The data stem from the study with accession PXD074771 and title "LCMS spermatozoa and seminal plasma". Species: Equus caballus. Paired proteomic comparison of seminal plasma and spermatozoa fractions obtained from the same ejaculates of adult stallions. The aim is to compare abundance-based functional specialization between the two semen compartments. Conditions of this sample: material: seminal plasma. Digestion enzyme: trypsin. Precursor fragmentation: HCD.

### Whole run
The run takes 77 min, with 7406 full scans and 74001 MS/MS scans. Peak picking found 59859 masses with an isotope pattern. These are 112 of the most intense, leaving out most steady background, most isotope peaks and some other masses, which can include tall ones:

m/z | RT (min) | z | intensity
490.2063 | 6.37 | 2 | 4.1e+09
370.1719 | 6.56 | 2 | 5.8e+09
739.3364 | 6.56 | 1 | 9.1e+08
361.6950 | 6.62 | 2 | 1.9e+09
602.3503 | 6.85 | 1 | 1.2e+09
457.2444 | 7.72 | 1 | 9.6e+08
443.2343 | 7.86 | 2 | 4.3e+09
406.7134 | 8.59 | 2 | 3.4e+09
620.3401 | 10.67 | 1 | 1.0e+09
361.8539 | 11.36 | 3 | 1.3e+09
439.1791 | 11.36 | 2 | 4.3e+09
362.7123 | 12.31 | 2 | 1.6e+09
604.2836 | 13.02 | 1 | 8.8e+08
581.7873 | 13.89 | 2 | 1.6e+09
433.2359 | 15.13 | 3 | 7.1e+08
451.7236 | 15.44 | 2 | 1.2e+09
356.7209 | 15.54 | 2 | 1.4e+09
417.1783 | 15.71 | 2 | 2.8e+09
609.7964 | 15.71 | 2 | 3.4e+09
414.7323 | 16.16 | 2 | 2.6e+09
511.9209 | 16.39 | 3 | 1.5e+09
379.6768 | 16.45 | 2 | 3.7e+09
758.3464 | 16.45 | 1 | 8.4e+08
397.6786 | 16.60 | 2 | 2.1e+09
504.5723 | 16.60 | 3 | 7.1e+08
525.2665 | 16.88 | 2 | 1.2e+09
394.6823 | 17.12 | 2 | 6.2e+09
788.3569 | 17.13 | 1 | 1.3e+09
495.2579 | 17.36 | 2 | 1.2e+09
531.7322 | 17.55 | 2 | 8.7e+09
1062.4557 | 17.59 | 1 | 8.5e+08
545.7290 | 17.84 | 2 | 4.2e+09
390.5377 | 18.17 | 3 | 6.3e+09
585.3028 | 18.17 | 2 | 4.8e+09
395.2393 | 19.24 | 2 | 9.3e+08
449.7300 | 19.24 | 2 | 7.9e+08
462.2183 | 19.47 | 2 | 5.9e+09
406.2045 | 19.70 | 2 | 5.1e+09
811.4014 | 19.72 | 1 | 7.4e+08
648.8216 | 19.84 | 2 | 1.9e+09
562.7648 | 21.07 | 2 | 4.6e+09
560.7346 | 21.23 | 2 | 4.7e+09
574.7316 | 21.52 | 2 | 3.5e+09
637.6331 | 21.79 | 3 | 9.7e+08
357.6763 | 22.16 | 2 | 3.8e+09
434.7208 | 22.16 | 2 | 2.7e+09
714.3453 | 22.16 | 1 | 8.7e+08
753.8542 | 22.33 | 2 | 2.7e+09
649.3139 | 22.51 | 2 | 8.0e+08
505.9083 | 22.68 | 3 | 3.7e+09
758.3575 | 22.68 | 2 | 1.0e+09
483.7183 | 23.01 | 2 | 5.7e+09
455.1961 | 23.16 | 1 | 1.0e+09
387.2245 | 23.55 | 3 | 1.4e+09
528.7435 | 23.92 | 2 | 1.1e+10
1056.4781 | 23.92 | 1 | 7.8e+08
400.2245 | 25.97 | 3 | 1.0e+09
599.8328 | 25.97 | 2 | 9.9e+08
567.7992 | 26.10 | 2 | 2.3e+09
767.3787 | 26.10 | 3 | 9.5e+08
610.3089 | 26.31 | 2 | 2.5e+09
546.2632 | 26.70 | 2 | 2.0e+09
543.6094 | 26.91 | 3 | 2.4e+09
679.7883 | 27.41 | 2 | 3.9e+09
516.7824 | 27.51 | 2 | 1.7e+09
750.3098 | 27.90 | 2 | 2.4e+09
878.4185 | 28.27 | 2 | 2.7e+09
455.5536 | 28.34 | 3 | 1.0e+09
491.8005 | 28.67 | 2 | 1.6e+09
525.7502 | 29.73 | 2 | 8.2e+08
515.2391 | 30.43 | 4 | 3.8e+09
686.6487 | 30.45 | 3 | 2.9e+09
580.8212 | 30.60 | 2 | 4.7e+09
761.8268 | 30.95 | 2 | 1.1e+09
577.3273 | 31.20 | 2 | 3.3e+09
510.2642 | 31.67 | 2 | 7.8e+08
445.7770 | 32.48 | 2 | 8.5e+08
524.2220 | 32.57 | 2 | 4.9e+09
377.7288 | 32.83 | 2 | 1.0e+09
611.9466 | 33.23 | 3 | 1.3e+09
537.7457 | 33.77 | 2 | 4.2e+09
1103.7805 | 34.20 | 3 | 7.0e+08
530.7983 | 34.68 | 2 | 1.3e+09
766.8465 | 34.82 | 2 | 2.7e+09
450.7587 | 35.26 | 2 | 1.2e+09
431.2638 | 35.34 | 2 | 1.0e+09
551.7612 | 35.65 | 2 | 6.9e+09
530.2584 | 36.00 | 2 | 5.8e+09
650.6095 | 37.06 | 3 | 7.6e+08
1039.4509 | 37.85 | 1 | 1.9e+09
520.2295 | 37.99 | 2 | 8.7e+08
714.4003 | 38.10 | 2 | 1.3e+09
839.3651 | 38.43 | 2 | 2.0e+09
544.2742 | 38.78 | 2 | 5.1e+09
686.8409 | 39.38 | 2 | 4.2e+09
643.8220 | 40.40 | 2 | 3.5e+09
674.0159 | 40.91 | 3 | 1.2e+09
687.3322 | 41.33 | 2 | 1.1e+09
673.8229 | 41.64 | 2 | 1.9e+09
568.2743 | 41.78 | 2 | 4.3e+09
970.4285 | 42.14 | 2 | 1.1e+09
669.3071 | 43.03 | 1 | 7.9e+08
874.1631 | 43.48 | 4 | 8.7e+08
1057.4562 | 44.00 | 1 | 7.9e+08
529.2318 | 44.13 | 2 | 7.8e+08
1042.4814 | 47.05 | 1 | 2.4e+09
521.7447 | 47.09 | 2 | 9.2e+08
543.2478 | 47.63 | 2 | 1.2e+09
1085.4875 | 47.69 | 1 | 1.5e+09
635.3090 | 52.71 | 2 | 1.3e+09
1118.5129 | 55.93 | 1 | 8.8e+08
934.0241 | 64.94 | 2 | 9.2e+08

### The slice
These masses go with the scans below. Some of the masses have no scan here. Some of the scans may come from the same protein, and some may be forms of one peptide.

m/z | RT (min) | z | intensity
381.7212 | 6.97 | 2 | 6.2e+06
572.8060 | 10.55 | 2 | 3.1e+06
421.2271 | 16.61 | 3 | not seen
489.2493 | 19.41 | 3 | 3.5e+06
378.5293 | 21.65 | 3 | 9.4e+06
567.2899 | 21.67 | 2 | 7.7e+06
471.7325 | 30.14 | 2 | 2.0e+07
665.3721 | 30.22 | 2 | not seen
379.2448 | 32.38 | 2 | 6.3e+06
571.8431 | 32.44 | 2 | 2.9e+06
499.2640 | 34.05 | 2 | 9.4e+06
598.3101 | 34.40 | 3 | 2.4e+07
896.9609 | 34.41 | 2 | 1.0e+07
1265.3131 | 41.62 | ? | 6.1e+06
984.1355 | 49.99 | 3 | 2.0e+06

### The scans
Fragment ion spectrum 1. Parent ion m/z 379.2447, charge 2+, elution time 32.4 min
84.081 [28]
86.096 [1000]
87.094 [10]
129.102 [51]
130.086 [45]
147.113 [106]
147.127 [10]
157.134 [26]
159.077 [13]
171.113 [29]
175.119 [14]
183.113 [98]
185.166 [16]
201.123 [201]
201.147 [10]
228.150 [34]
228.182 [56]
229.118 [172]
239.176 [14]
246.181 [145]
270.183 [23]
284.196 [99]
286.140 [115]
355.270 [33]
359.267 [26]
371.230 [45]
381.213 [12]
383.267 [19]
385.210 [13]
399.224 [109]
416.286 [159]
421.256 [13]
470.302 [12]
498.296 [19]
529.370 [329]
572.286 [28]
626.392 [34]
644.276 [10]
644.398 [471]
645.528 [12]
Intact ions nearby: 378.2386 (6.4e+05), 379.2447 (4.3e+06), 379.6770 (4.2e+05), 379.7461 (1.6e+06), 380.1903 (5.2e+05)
Match: IDAVIVK (95%)
Source protein: Polycystin-2 (PKD2, F6WT37)
Marked peaks:
mz,ion
84.081,imm. K-NH3
86.096,imm. L/I
129.102,y1-H2O
130.086,y1-NH3
147.113,y1
171.113,internal AV
201.123,a2
229.118,b2
246.181,y2
284.196,internal AVI
286.140,internal DAV
359.267,y3
371.230,a4
381.213,b4-H2O
383.267,internal AVIV
399.224,b4
529.370,y5
626.392,y6-H2O
644.398,y6

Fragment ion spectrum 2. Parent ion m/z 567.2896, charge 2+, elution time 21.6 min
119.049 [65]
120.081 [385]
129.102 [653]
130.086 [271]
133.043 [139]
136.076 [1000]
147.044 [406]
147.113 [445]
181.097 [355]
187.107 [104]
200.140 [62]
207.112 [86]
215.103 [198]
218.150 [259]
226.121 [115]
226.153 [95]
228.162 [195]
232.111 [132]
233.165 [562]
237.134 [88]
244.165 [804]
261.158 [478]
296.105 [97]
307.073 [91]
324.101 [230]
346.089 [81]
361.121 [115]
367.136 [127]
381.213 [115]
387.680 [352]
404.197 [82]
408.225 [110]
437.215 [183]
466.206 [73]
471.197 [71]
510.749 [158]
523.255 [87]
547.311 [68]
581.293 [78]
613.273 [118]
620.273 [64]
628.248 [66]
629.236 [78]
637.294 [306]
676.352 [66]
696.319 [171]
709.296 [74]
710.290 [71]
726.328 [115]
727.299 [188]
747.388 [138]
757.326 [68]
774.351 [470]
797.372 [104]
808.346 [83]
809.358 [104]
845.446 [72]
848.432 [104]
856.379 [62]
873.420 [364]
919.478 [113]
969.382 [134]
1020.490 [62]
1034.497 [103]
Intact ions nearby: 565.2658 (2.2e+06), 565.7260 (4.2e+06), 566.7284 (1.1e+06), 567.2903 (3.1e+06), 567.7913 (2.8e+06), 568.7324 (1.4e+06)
Match: LFVHNDFNK (99%)
Source protein: tryptase (LOC100067932, F6UD89)
Marked peaks:
mz,ion
120.081,imm. F
129.102,y1-H2O
130.086,y1-NH3
147.113,y1
233.165,a2
261.158,b2
367.136,internal HND
387.680,y6++
408.225,y3
437.215,b7++
466.206,internal VHND
510.749,y8++
523.255,y4
620.273,y5-NH3
637.294,y5
757.326,y6-NH3
774.351,y6
873.420,b7
1020.490,y8

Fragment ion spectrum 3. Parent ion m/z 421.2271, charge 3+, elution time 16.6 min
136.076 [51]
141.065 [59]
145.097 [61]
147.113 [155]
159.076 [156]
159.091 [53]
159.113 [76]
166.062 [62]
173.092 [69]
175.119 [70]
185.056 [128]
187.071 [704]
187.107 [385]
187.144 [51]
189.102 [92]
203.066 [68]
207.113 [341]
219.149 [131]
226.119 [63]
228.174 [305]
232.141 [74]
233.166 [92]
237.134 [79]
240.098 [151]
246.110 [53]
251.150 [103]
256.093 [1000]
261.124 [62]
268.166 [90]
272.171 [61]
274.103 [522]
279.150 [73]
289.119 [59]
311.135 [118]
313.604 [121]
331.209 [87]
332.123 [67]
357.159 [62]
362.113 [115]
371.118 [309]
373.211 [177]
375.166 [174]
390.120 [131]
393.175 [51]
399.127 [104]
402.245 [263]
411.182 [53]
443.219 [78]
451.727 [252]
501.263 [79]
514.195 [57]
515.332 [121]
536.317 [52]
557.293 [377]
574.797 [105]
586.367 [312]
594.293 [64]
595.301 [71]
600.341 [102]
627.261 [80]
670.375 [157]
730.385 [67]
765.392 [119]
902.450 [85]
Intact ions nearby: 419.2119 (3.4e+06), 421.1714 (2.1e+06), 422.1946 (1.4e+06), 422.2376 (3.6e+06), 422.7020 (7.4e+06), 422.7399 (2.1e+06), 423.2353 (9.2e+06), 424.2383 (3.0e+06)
Against scan 2, this peptide measures about 128.09 Da heavier. Shared peaks include scan 2's y1. Shifted by that mass, divided by the ion's charge: that scan's y3 to 536.317 (y4 here), y5 to 765.392 (y6 here), y6 to 902.450 (y7 here), y6++ to 451.727 (y7++ here), y8++ to 574.797 (y9++ here).
Match: LFVHNDFNKK (85%)
Source protein: tryptase (LOC100067932, F6UD89)
Marked peaks:
mz,ion
147.113,y1
233.166,a2
443.219,y7-NH3++
451.727,y7++
501.263,y8++
536.317,y4
574.797,y9++
765.392,y6
902.450,y7

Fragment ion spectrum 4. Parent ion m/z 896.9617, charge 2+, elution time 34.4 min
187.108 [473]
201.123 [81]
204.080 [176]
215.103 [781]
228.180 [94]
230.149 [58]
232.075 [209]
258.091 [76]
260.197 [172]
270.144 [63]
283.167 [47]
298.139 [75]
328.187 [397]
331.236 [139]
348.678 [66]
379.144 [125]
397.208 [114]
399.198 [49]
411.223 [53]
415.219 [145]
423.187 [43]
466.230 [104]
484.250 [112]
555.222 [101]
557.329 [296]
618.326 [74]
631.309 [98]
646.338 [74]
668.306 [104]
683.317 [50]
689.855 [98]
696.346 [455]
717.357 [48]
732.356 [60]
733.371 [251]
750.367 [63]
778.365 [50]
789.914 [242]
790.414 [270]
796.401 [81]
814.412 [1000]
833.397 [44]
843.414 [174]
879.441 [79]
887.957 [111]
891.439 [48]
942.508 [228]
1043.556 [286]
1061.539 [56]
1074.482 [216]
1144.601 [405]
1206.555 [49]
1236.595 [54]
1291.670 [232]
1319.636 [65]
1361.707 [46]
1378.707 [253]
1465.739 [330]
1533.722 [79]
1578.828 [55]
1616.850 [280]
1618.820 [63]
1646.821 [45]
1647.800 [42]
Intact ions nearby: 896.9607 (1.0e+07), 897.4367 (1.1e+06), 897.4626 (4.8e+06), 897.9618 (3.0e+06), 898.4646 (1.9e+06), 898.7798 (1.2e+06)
Match: DVLSSFTTKPC(+57.02)PEAIK (99%)
Source protein: Tetraspanin (CD9, A0A9L0S9I6)
Marked peaks:
mz,ion
187.108,a2
201.123,internal LS
215.103,b2
230.149,internal TK
258.091,internal PC(+57.02)
260.197,y2
298.139,internal PEA
328.187,b3
331.236,y3
397.208,b4-H2O
411.223,internal PEAI
415.219,b4
423.187,internal SSFT
555.222,internal PC(+57.02)PEA
557.329,y5
631.309,b6-H2O
646.338,y11++
668.306,internal PC(+57.02)PEAI
689.855,y12++
717.357,y6
732.356,b7-H2O
733.371,y13++
750.367,b7
789.914,y14++
790.414,y14++ isotope
796.401,y7-H2O
814.412,y7
833.397,b8-H2O
887.957,p-H2O++
942.508,y8
1043.556,y9
1144.601,y10
1236.595,b11
1291.670,y11
1378.707,y12
1465.739,y13
1533.722,b14
1578.828,y14
1618.820,a15
1646.821,b15

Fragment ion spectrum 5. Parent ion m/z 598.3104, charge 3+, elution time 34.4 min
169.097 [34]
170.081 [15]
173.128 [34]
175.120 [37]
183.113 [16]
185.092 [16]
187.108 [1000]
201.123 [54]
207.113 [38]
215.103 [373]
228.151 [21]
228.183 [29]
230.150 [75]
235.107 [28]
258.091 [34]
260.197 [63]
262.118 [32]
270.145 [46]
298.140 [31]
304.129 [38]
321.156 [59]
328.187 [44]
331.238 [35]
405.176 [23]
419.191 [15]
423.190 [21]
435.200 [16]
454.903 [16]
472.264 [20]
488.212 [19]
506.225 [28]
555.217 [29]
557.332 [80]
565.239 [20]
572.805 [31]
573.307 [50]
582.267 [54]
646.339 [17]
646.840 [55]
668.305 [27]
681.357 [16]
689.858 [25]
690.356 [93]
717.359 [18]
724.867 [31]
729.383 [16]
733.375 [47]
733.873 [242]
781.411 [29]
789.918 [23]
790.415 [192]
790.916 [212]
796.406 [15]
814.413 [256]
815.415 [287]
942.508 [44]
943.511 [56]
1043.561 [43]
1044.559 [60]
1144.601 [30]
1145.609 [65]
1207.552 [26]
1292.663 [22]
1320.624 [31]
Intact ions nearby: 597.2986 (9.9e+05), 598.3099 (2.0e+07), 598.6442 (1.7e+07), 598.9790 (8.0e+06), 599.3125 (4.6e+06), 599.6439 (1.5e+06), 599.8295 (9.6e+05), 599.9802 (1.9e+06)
Same neutral mass as scan 4, in a different charge state and at about the same time. The peaks in common include scan 4's y7, y8, y9, y10, y11++, y12++, y13++ and y14++.
Match: DVLSSFTTKPC(+57.02)PEAIK (99%)
Source protein: Tetraspanin (CD9, A0A9L0S9I6)
Marked peaks:
mz,ion
173.128,internal LS-CO
183.113,internal LS-H2O
187.108,a2
201.123,internal LS
207.113,internal SF-CO
215.103,b2
230.150,internal TK
235.107,internal SF
258.091,internal PC(+57.02)
260.197,y2
298.140,internal PEA
328.187,b3
331.238,y3
423.190,internal SSFT
557.332,y5
572.805,y10++
646.339,y11++
668.305,internal PC(+57.02)PEAI
689.858,y12++
717.359,y6
724.867,y13-NH3++
733.375,y13++
789.918,y14++
796.406,y7-H2O
814.413,y7
942.508,y8
1043.561,y9
1144.601,y10

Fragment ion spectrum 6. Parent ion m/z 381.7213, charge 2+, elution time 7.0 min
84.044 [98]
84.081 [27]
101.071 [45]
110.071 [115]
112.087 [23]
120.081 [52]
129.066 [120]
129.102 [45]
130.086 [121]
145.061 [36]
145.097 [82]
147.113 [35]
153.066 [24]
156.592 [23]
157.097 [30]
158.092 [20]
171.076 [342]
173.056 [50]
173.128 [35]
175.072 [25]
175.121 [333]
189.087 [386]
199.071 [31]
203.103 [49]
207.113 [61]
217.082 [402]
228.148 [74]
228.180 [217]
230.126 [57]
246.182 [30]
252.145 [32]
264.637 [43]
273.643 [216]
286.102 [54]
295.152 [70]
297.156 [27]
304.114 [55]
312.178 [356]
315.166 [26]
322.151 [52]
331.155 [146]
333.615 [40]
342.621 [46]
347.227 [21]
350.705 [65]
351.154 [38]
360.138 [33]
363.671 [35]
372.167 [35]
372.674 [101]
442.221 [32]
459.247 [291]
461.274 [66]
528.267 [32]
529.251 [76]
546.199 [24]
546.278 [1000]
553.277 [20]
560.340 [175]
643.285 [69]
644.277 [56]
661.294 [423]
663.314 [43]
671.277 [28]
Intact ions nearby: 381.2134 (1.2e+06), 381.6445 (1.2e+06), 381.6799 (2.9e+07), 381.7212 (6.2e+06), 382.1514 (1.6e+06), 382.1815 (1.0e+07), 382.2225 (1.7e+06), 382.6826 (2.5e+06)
Match: TTVNTVK (80%)
Source protein: Glutathione peroxidase (GPX3, A0A9L0SW24), if the peptide is right
Marked peaks:
mz,ion
84.081,imm. K-NH3
129.102,y1-H2O
130.086,y1-NH3
147.113,y1
203.103,b2
246.182,y2
347.227,y3
461.274,y4
560.340,y5

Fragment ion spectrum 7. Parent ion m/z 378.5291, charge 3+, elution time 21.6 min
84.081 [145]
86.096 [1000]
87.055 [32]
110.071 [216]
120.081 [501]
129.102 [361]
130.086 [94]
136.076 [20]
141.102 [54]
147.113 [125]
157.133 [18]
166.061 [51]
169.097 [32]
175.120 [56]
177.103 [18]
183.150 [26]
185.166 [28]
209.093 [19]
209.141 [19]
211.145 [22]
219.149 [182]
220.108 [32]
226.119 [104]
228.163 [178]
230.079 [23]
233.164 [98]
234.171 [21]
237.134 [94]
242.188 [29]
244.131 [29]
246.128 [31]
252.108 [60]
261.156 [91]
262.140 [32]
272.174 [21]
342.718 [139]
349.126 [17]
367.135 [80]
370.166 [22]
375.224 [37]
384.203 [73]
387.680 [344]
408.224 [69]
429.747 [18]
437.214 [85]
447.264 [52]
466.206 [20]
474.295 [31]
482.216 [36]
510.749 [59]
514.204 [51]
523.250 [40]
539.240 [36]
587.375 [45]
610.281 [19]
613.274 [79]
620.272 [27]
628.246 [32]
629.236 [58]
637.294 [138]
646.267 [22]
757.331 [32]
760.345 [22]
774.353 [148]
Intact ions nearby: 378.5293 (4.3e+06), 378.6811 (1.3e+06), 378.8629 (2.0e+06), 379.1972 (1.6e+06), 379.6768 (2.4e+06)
Same neutral mass as scan 2, in a different charge state and at about the same time. Shared peaks include scan 2's b7++, y1, y3, y4, y5, y6, y6++ and y8++.
Match: LFVHNDFNK (99%)
Source protein: tryptase (LOC100067932, F6UD89)
Marked peaks:
mz,ion
84.081,imm. K-NH3
86.096,imm. L/I
87.055,imm. N
110.071,imm. H
120.081,imm. F
129.102,y1-H2O
130.086,y1-NH3
147.113,y1
209.141,internal VH-CO
230.079,internal ND
233.164,a2
237.134,internal VH
244.131,y2-NH3
252.108,internal HN
261.156,b2
367.135,internal HND
384.203,internal FVH
387.680,y6++
408.224,y3
437.214,b7++
466.206,internal VHND
510.749,y8++
514.204,internal HNDF
523.250,y4
620.272,y5-NH3
637.294,y5
757.331,y6-NH3
774.353,y6

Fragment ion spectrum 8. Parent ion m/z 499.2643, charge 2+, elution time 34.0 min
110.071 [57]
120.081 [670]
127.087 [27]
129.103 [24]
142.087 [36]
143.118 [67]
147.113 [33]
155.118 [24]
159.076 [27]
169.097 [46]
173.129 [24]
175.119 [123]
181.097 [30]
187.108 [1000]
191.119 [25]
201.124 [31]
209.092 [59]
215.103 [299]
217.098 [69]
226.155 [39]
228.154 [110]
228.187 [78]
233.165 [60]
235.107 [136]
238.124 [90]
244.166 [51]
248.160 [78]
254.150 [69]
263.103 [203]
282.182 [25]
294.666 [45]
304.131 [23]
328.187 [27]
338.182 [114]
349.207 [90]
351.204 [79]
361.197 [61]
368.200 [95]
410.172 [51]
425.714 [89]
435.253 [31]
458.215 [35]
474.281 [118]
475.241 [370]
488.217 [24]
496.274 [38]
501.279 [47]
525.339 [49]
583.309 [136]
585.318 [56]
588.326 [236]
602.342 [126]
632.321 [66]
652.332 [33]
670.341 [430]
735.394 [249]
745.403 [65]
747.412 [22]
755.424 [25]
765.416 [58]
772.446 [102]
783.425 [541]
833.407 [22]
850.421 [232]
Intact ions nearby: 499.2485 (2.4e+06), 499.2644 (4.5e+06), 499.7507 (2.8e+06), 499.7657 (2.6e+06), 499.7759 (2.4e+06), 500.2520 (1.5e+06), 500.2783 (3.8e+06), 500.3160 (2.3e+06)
Against scan 4, the neutral mass is about 795.39 Da lighter. Shared peaks include scan 4's b2 and b3. Shifted by that mass: that scan's y8 to 147.113 (y1 here), y9 to 248.160 (y2 here), y10 to 349.207 (y3 here), y11 to 496.274 (y4 here), y12 to 583.309 (y5 here).
Match: DVLSSFTTK (99%)
Source protein: Tetraspanin (CD9, A0A9L0S9I6)
Marked peaks:
mz,ion
120.081,imm. F
129.103,y1-H2O
147.113,y1
173.129,internal LS-CO
187.108,a2
201.124,internal LS
215.103,b2
217.098,internal SF-H2O
235.107,internal SF
248.160,y2
328.187,b3
349.207,y3
496.274,y4
583.309,y5
652.332,y6-H2O
670.341,y6
765.416,y7-H2O
783.425,y7
833.407,b8-H2O

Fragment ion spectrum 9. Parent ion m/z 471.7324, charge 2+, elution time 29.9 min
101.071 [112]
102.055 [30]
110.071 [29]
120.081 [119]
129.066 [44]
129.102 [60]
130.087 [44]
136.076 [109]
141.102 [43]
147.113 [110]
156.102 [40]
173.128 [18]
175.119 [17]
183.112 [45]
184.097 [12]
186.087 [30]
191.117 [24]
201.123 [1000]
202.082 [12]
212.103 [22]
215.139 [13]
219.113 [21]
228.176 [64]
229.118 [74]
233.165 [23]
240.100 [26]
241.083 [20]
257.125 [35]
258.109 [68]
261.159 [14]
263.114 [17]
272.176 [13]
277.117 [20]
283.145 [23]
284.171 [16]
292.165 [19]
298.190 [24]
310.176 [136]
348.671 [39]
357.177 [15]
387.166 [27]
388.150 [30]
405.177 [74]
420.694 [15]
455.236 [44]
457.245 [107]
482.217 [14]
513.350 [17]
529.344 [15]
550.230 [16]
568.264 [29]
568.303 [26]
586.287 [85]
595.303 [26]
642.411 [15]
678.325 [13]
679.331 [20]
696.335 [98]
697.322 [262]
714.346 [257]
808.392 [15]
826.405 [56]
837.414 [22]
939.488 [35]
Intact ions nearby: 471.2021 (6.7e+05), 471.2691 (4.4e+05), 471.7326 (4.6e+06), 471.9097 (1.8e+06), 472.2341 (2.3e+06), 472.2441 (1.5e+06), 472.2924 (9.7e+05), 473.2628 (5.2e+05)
Match: DIQEFYK (99%)
Source protein: Tetraspanin (CD9, A0A9L0S9I6)
Marked peaks:
mz,ion
101.071,imm. Q
102.055,imm. E
120.081,imm. F
129.102,y1-H2O
130.087,y1-NH3
136.076,imm. Y
147.113,y1
201.123,a2
229.118,b2
240.100,internal QE-H2O
258.109,internal QE
277.117,internal EF
292.165,y2-H2O
310.176,y2
348.671,y5-H2O++
357.177,b3
387.166,internal QEF-H2O
405.177,internal QEF
457.245,y3
586.287,y4
696.335,y5-H2O
697.322,y5-NH3
714.346,y5

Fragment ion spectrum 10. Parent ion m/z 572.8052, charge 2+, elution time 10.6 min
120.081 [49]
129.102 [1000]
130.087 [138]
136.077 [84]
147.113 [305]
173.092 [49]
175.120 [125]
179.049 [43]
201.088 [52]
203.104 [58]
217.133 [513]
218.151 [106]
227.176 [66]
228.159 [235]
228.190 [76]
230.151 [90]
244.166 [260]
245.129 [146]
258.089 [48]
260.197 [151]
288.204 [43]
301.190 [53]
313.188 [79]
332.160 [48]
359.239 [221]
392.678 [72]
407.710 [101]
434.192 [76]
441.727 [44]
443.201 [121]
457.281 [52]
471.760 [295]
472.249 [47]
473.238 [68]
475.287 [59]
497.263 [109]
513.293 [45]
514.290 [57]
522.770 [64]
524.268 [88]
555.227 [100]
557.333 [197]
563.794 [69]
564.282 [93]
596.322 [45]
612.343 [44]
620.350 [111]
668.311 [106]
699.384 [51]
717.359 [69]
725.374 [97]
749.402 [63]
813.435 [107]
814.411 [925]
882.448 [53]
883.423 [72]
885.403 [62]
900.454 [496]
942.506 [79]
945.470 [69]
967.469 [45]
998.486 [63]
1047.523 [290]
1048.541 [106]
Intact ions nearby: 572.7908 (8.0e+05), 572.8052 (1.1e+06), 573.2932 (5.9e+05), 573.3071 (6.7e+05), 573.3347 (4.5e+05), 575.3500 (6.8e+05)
Compared with scan 4, the neutral mass is about 648.31 Da lighter. The peaks in common include scan 4's y2, y5, y6, y7 and y8. Moved by the same mass: scan 4's b14 to 885.403 (b8 here), b15 to 998.486 (b9 here).
Match: TTKPC(+57.02)PEAIK (99%)
Source protein: Tetraspanin (CD9, A0A9L0S9I6)
Marked peaks:
mz,ion
129.102,y1-H2O
130.087,y1-NH3
147.113,y1
203.104,b2
260.197,y2
313.188,b3-H2O
407.710,y7++
471.760,y8++
555.227,internal PC(+57.02)PEA
557.333,y5
563.794,p-H2O++
564.282,p-NH3++
668.311,b6-NH3
717.359,y6
814.411,y7
885.403,b8
942.506,y8
998.486,b9

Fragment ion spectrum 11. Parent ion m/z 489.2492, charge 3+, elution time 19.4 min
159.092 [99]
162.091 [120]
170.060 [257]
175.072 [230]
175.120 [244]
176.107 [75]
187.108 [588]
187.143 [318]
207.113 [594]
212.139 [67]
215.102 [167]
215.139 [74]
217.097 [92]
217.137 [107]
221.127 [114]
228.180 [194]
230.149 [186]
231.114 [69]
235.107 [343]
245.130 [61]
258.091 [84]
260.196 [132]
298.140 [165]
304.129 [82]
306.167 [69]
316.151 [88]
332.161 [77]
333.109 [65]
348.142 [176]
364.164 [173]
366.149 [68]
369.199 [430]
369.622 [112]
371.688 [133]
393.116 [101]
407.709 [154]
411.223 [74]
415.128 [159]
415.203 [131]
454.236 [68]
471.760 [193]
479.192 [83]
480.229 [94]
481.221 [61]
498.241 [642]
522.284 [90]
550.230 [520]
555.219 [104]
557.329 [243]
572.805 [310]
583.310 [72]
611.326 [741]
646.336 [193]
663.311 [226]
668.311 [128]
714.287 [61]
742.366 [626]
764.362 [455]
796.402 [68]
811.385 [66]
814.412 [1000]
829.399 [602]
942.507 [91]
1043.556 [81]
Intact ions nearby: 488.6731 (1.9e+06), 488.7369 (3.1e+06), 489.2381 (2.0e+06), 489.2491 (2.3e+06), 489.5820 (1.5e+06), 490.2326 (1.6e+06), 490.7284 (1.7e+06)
Relative to scan 10, this peptide measures about 321.13 Da heavier. Shared peaks include that scan's y2, y5, y7, y7++, y8 and y8++.
Match: SSFTTKPC(+57.02)PEAIK (99%)
Source protein: Tetraspanin (CD9, A0A9L0S9I6)
Marked peaks:
mz,ion
175.072,b2
260.196,y2
298.140,internal PEA
304.129,b3-H2O
407.709,y7++
411.223,internal PEAI
471.760,y8++
522.284,y9++
555.219,internal PC(+57.02)PEA
557.329,y5
572.805,y10++
646.336,y11++
668.311,internal PC(+57.02)PEAI
796.402,y7-H2O
814.412,y7
942.507,y8
1043.556,y9

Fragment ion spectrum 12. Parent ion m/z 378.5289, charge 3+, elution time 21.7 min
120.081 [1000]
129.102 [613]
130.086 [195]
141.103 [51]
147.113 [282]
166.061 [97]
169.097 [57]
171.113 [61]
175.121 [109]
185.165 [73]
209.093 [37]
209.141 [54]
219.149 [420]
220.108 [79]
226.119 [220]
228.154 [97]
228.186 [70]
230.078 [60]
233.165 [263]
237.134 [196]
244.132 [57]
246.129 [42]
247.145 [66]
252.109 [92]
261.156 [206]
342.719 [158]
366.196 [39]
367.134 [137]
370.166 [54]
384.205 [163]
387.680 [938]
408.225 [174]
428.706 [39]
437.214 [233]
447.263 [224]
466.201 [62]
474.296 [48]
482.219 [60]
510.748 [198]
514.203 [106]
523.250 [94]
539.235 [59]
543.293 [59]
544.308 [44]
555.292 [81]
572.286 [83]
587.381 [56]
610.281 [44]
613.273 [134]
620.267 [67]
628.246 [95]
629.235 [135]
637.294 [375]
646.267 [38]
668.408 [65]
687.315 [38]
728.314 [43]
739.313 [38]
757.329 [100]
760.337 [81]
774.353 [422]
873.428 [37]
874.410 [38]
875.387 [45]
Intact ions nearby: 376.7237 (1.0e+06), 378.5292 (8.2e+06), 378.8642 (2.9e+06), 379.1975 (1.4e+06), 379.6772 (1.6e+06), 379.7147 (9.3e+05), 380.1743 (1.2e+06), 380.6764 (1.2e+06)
The same neutral mass as scan 2, at another charge and at about the same time. The peaks in common include scan 2's b7++, y1, y3, y4, y5, y6, y6++ and y8++.
Match: LFVHNDFNK (99%)
Source protein: tryptase (LOC100067932, F6UD89)
Marked peaks:
mz,ion
120.081,imm. F
129.102,y1-H2O
130.086,y1-NH3
147.113,y1
209.141,internal VH-CO
219.149,internal FV-CO
230.078,internal ND
233.165,a2
237.134,internal VH
244.132,y2-NH3
247.145,internal FV
252.109,internal HN
367.134,internal HND
384.205,internal FVH
387.680,y6++
408.225,y3
428.706,b7-NH3++
437.214,b7++
466.201,internal VHND
510.748,y8++
514.203,internal HNDF
523.250,y4
620.267,y5-NH3
637.294,y5
757.329,y6-NH3
774.353,y6
873.428,b7

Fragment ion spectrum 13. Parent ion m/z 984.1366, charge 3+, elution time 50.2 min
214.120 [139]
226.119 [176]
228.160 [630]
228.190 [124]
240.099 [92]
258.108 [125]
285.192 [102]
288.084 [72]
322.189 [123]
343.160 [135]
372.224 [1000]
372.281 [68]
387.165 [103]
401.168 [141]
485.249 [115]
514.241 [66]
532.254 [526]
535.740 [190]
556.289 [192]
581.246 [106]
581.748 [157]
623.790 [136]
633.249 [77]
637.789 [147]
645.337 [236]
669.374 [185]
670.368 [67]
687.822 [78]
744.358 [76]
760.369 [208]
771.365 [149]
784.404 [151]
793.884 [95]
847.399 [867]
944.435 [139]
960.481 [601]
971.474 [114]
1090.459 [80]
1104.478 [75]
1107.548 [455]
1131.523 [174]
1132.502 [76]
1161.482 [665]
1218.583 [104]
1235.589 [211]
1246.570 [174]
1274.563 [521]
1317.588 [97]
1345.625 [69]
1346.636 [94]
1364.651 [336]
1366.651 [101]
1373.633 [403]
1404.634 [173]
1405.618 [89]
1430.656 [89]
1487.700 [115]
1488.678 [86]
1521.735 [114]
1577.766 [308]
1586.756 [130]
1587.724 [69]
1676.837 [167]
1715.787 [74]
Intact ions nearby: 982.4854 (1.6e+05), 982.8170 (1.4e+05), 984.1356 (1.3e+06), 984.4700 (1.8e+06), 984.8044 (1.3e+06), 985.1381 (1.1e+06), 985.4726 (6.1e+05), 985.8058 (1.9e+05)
Match: AIHYALDC(+57.02)C(+57.02)GIVGGVEQFISDIC(+57.02)PQK (99%)
Source protein: Tetraspanin (CD9, A0A9L0S9I6)
Marked peaks:
mz,ion
214.120,internal VGG
226.119,internal PQ
240.099,internal EQ-H2O
258.108,internal EQ
322.189,b3
343.160,internal GGVE
372.224,y3
485.249,b4
514.241,y4-H2O
532.254,y4
556.289,b5
581.246,b10++
637.789,b11++
645.337,y5
669.374,b6
760.369,y6
784.404,b7
793.884,b15++
847.399,y7
944.435,b8
960.481,y8
1104.478,b9
1107.548,y9
1132.502,y20-H2O++
1161.482,b10
1218.583,y10-NH3
1246.570,a11
1274.563,b11
1346.636,y11-H2O
1364.651,y11
1373.633,b12
1430.656,b13
1487.700,b14
1577.766,y14
1586.756,b15
1676.837,y15
1715.787,b16

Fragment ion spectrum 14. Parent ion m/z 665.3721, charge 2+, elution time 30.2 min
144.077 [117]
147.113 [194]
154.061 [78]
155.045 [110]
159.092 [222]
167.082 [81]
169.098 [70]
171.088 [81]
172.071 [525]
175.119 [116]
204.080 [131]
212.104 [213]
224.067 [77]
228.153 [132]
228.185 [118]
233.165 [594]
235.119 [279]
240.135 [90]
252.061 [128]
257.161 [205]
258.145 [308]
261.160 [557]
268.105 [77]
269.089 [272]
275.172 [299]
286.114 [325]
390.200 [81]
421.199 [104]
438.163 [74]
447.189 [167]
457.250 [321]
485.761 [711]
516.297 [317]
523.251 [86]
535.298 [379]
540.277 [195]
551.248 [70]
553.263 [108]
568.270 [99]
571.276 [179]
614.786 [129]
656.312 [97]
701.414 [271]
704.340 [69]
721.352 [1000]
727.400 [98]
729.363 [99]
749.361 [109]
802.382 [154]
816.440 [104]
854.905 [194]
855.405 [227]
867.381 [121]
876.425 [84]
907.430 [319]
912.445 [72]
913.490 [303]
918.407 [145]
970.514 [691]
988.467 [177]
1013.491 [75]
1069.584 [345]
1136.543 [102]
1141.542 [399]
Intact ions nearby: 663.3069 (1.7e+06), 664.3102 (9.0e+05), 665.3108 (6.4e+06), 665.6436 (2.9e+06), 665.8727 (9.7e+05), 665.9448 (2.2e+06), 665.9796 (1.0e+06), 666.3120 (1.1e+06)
Match: FLVGPDGKPIMR (99%)
Source protein: Glutathione peroxidase (GPX3, A0A9L0SW24)
Marked peaks:
mz,ion
175.119,y1
233.165,a2
261.160,b2
457.250,y8++
485.761,y9++
516.297,y4
535.298,y10++
701.414,y6
816.440,y7
913.490,y8
970.514,y9
1069.584,y10

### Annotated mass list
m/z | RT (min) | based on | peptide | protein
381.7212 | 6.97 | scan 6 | TTVNTVK (uncertain) | GPX3, if the peptide is right
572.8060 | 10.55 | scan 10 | TTKPC(+57.02)PEAIK | CD9
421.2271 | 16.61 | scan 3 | LFVHNDFNKK | tryptase (F6UD89)
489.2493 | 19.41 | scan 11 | SSFTTKPC(+57.02)PEAIK | CD9
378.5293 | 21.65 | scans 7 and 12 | LFVHNDFNK | tryptase (F6UD89)
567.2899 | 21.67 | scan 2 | LFVHNDFNK | tryptase (F6UD89)
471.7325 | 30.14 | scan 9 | DIQEFYK | CD9
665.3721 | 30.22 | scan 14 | FLVGPDGKPIMR | GPX3
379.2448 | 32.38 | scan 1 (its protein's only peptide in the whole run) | IDAVIVK | PKD2 (rests on one peptide)
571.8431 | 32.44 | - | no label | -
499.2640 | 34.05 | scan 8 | DVLSSFTTK | CD9
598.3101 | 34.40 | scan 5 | DVLSSFTTKPC(+57.02)PEAIK | CD9
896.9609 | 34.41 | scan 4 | DVLSSFTTKPC(+57.02)PEAIK | CD9
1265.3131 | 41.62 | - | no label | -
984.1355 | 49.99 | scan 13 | AIHYALDC(+57.02)C(+57.02)GIVGGVEQFISDIC(+57.02)PQK | CD9

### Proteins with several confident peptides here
- Scans 2, 3, 7 and 12: 2 peptides of tryptase (LOC100067932, F6UD89). These scans cover residues 127-136 of its 345 residues.
- Scans 4, 5, 8, 9, 10, 11 and 13: 6 peptides of Tetraspanin (CD9, A0A9L0S9I6). These scans cover residues 160-166 and 185-226 of its 268 residues.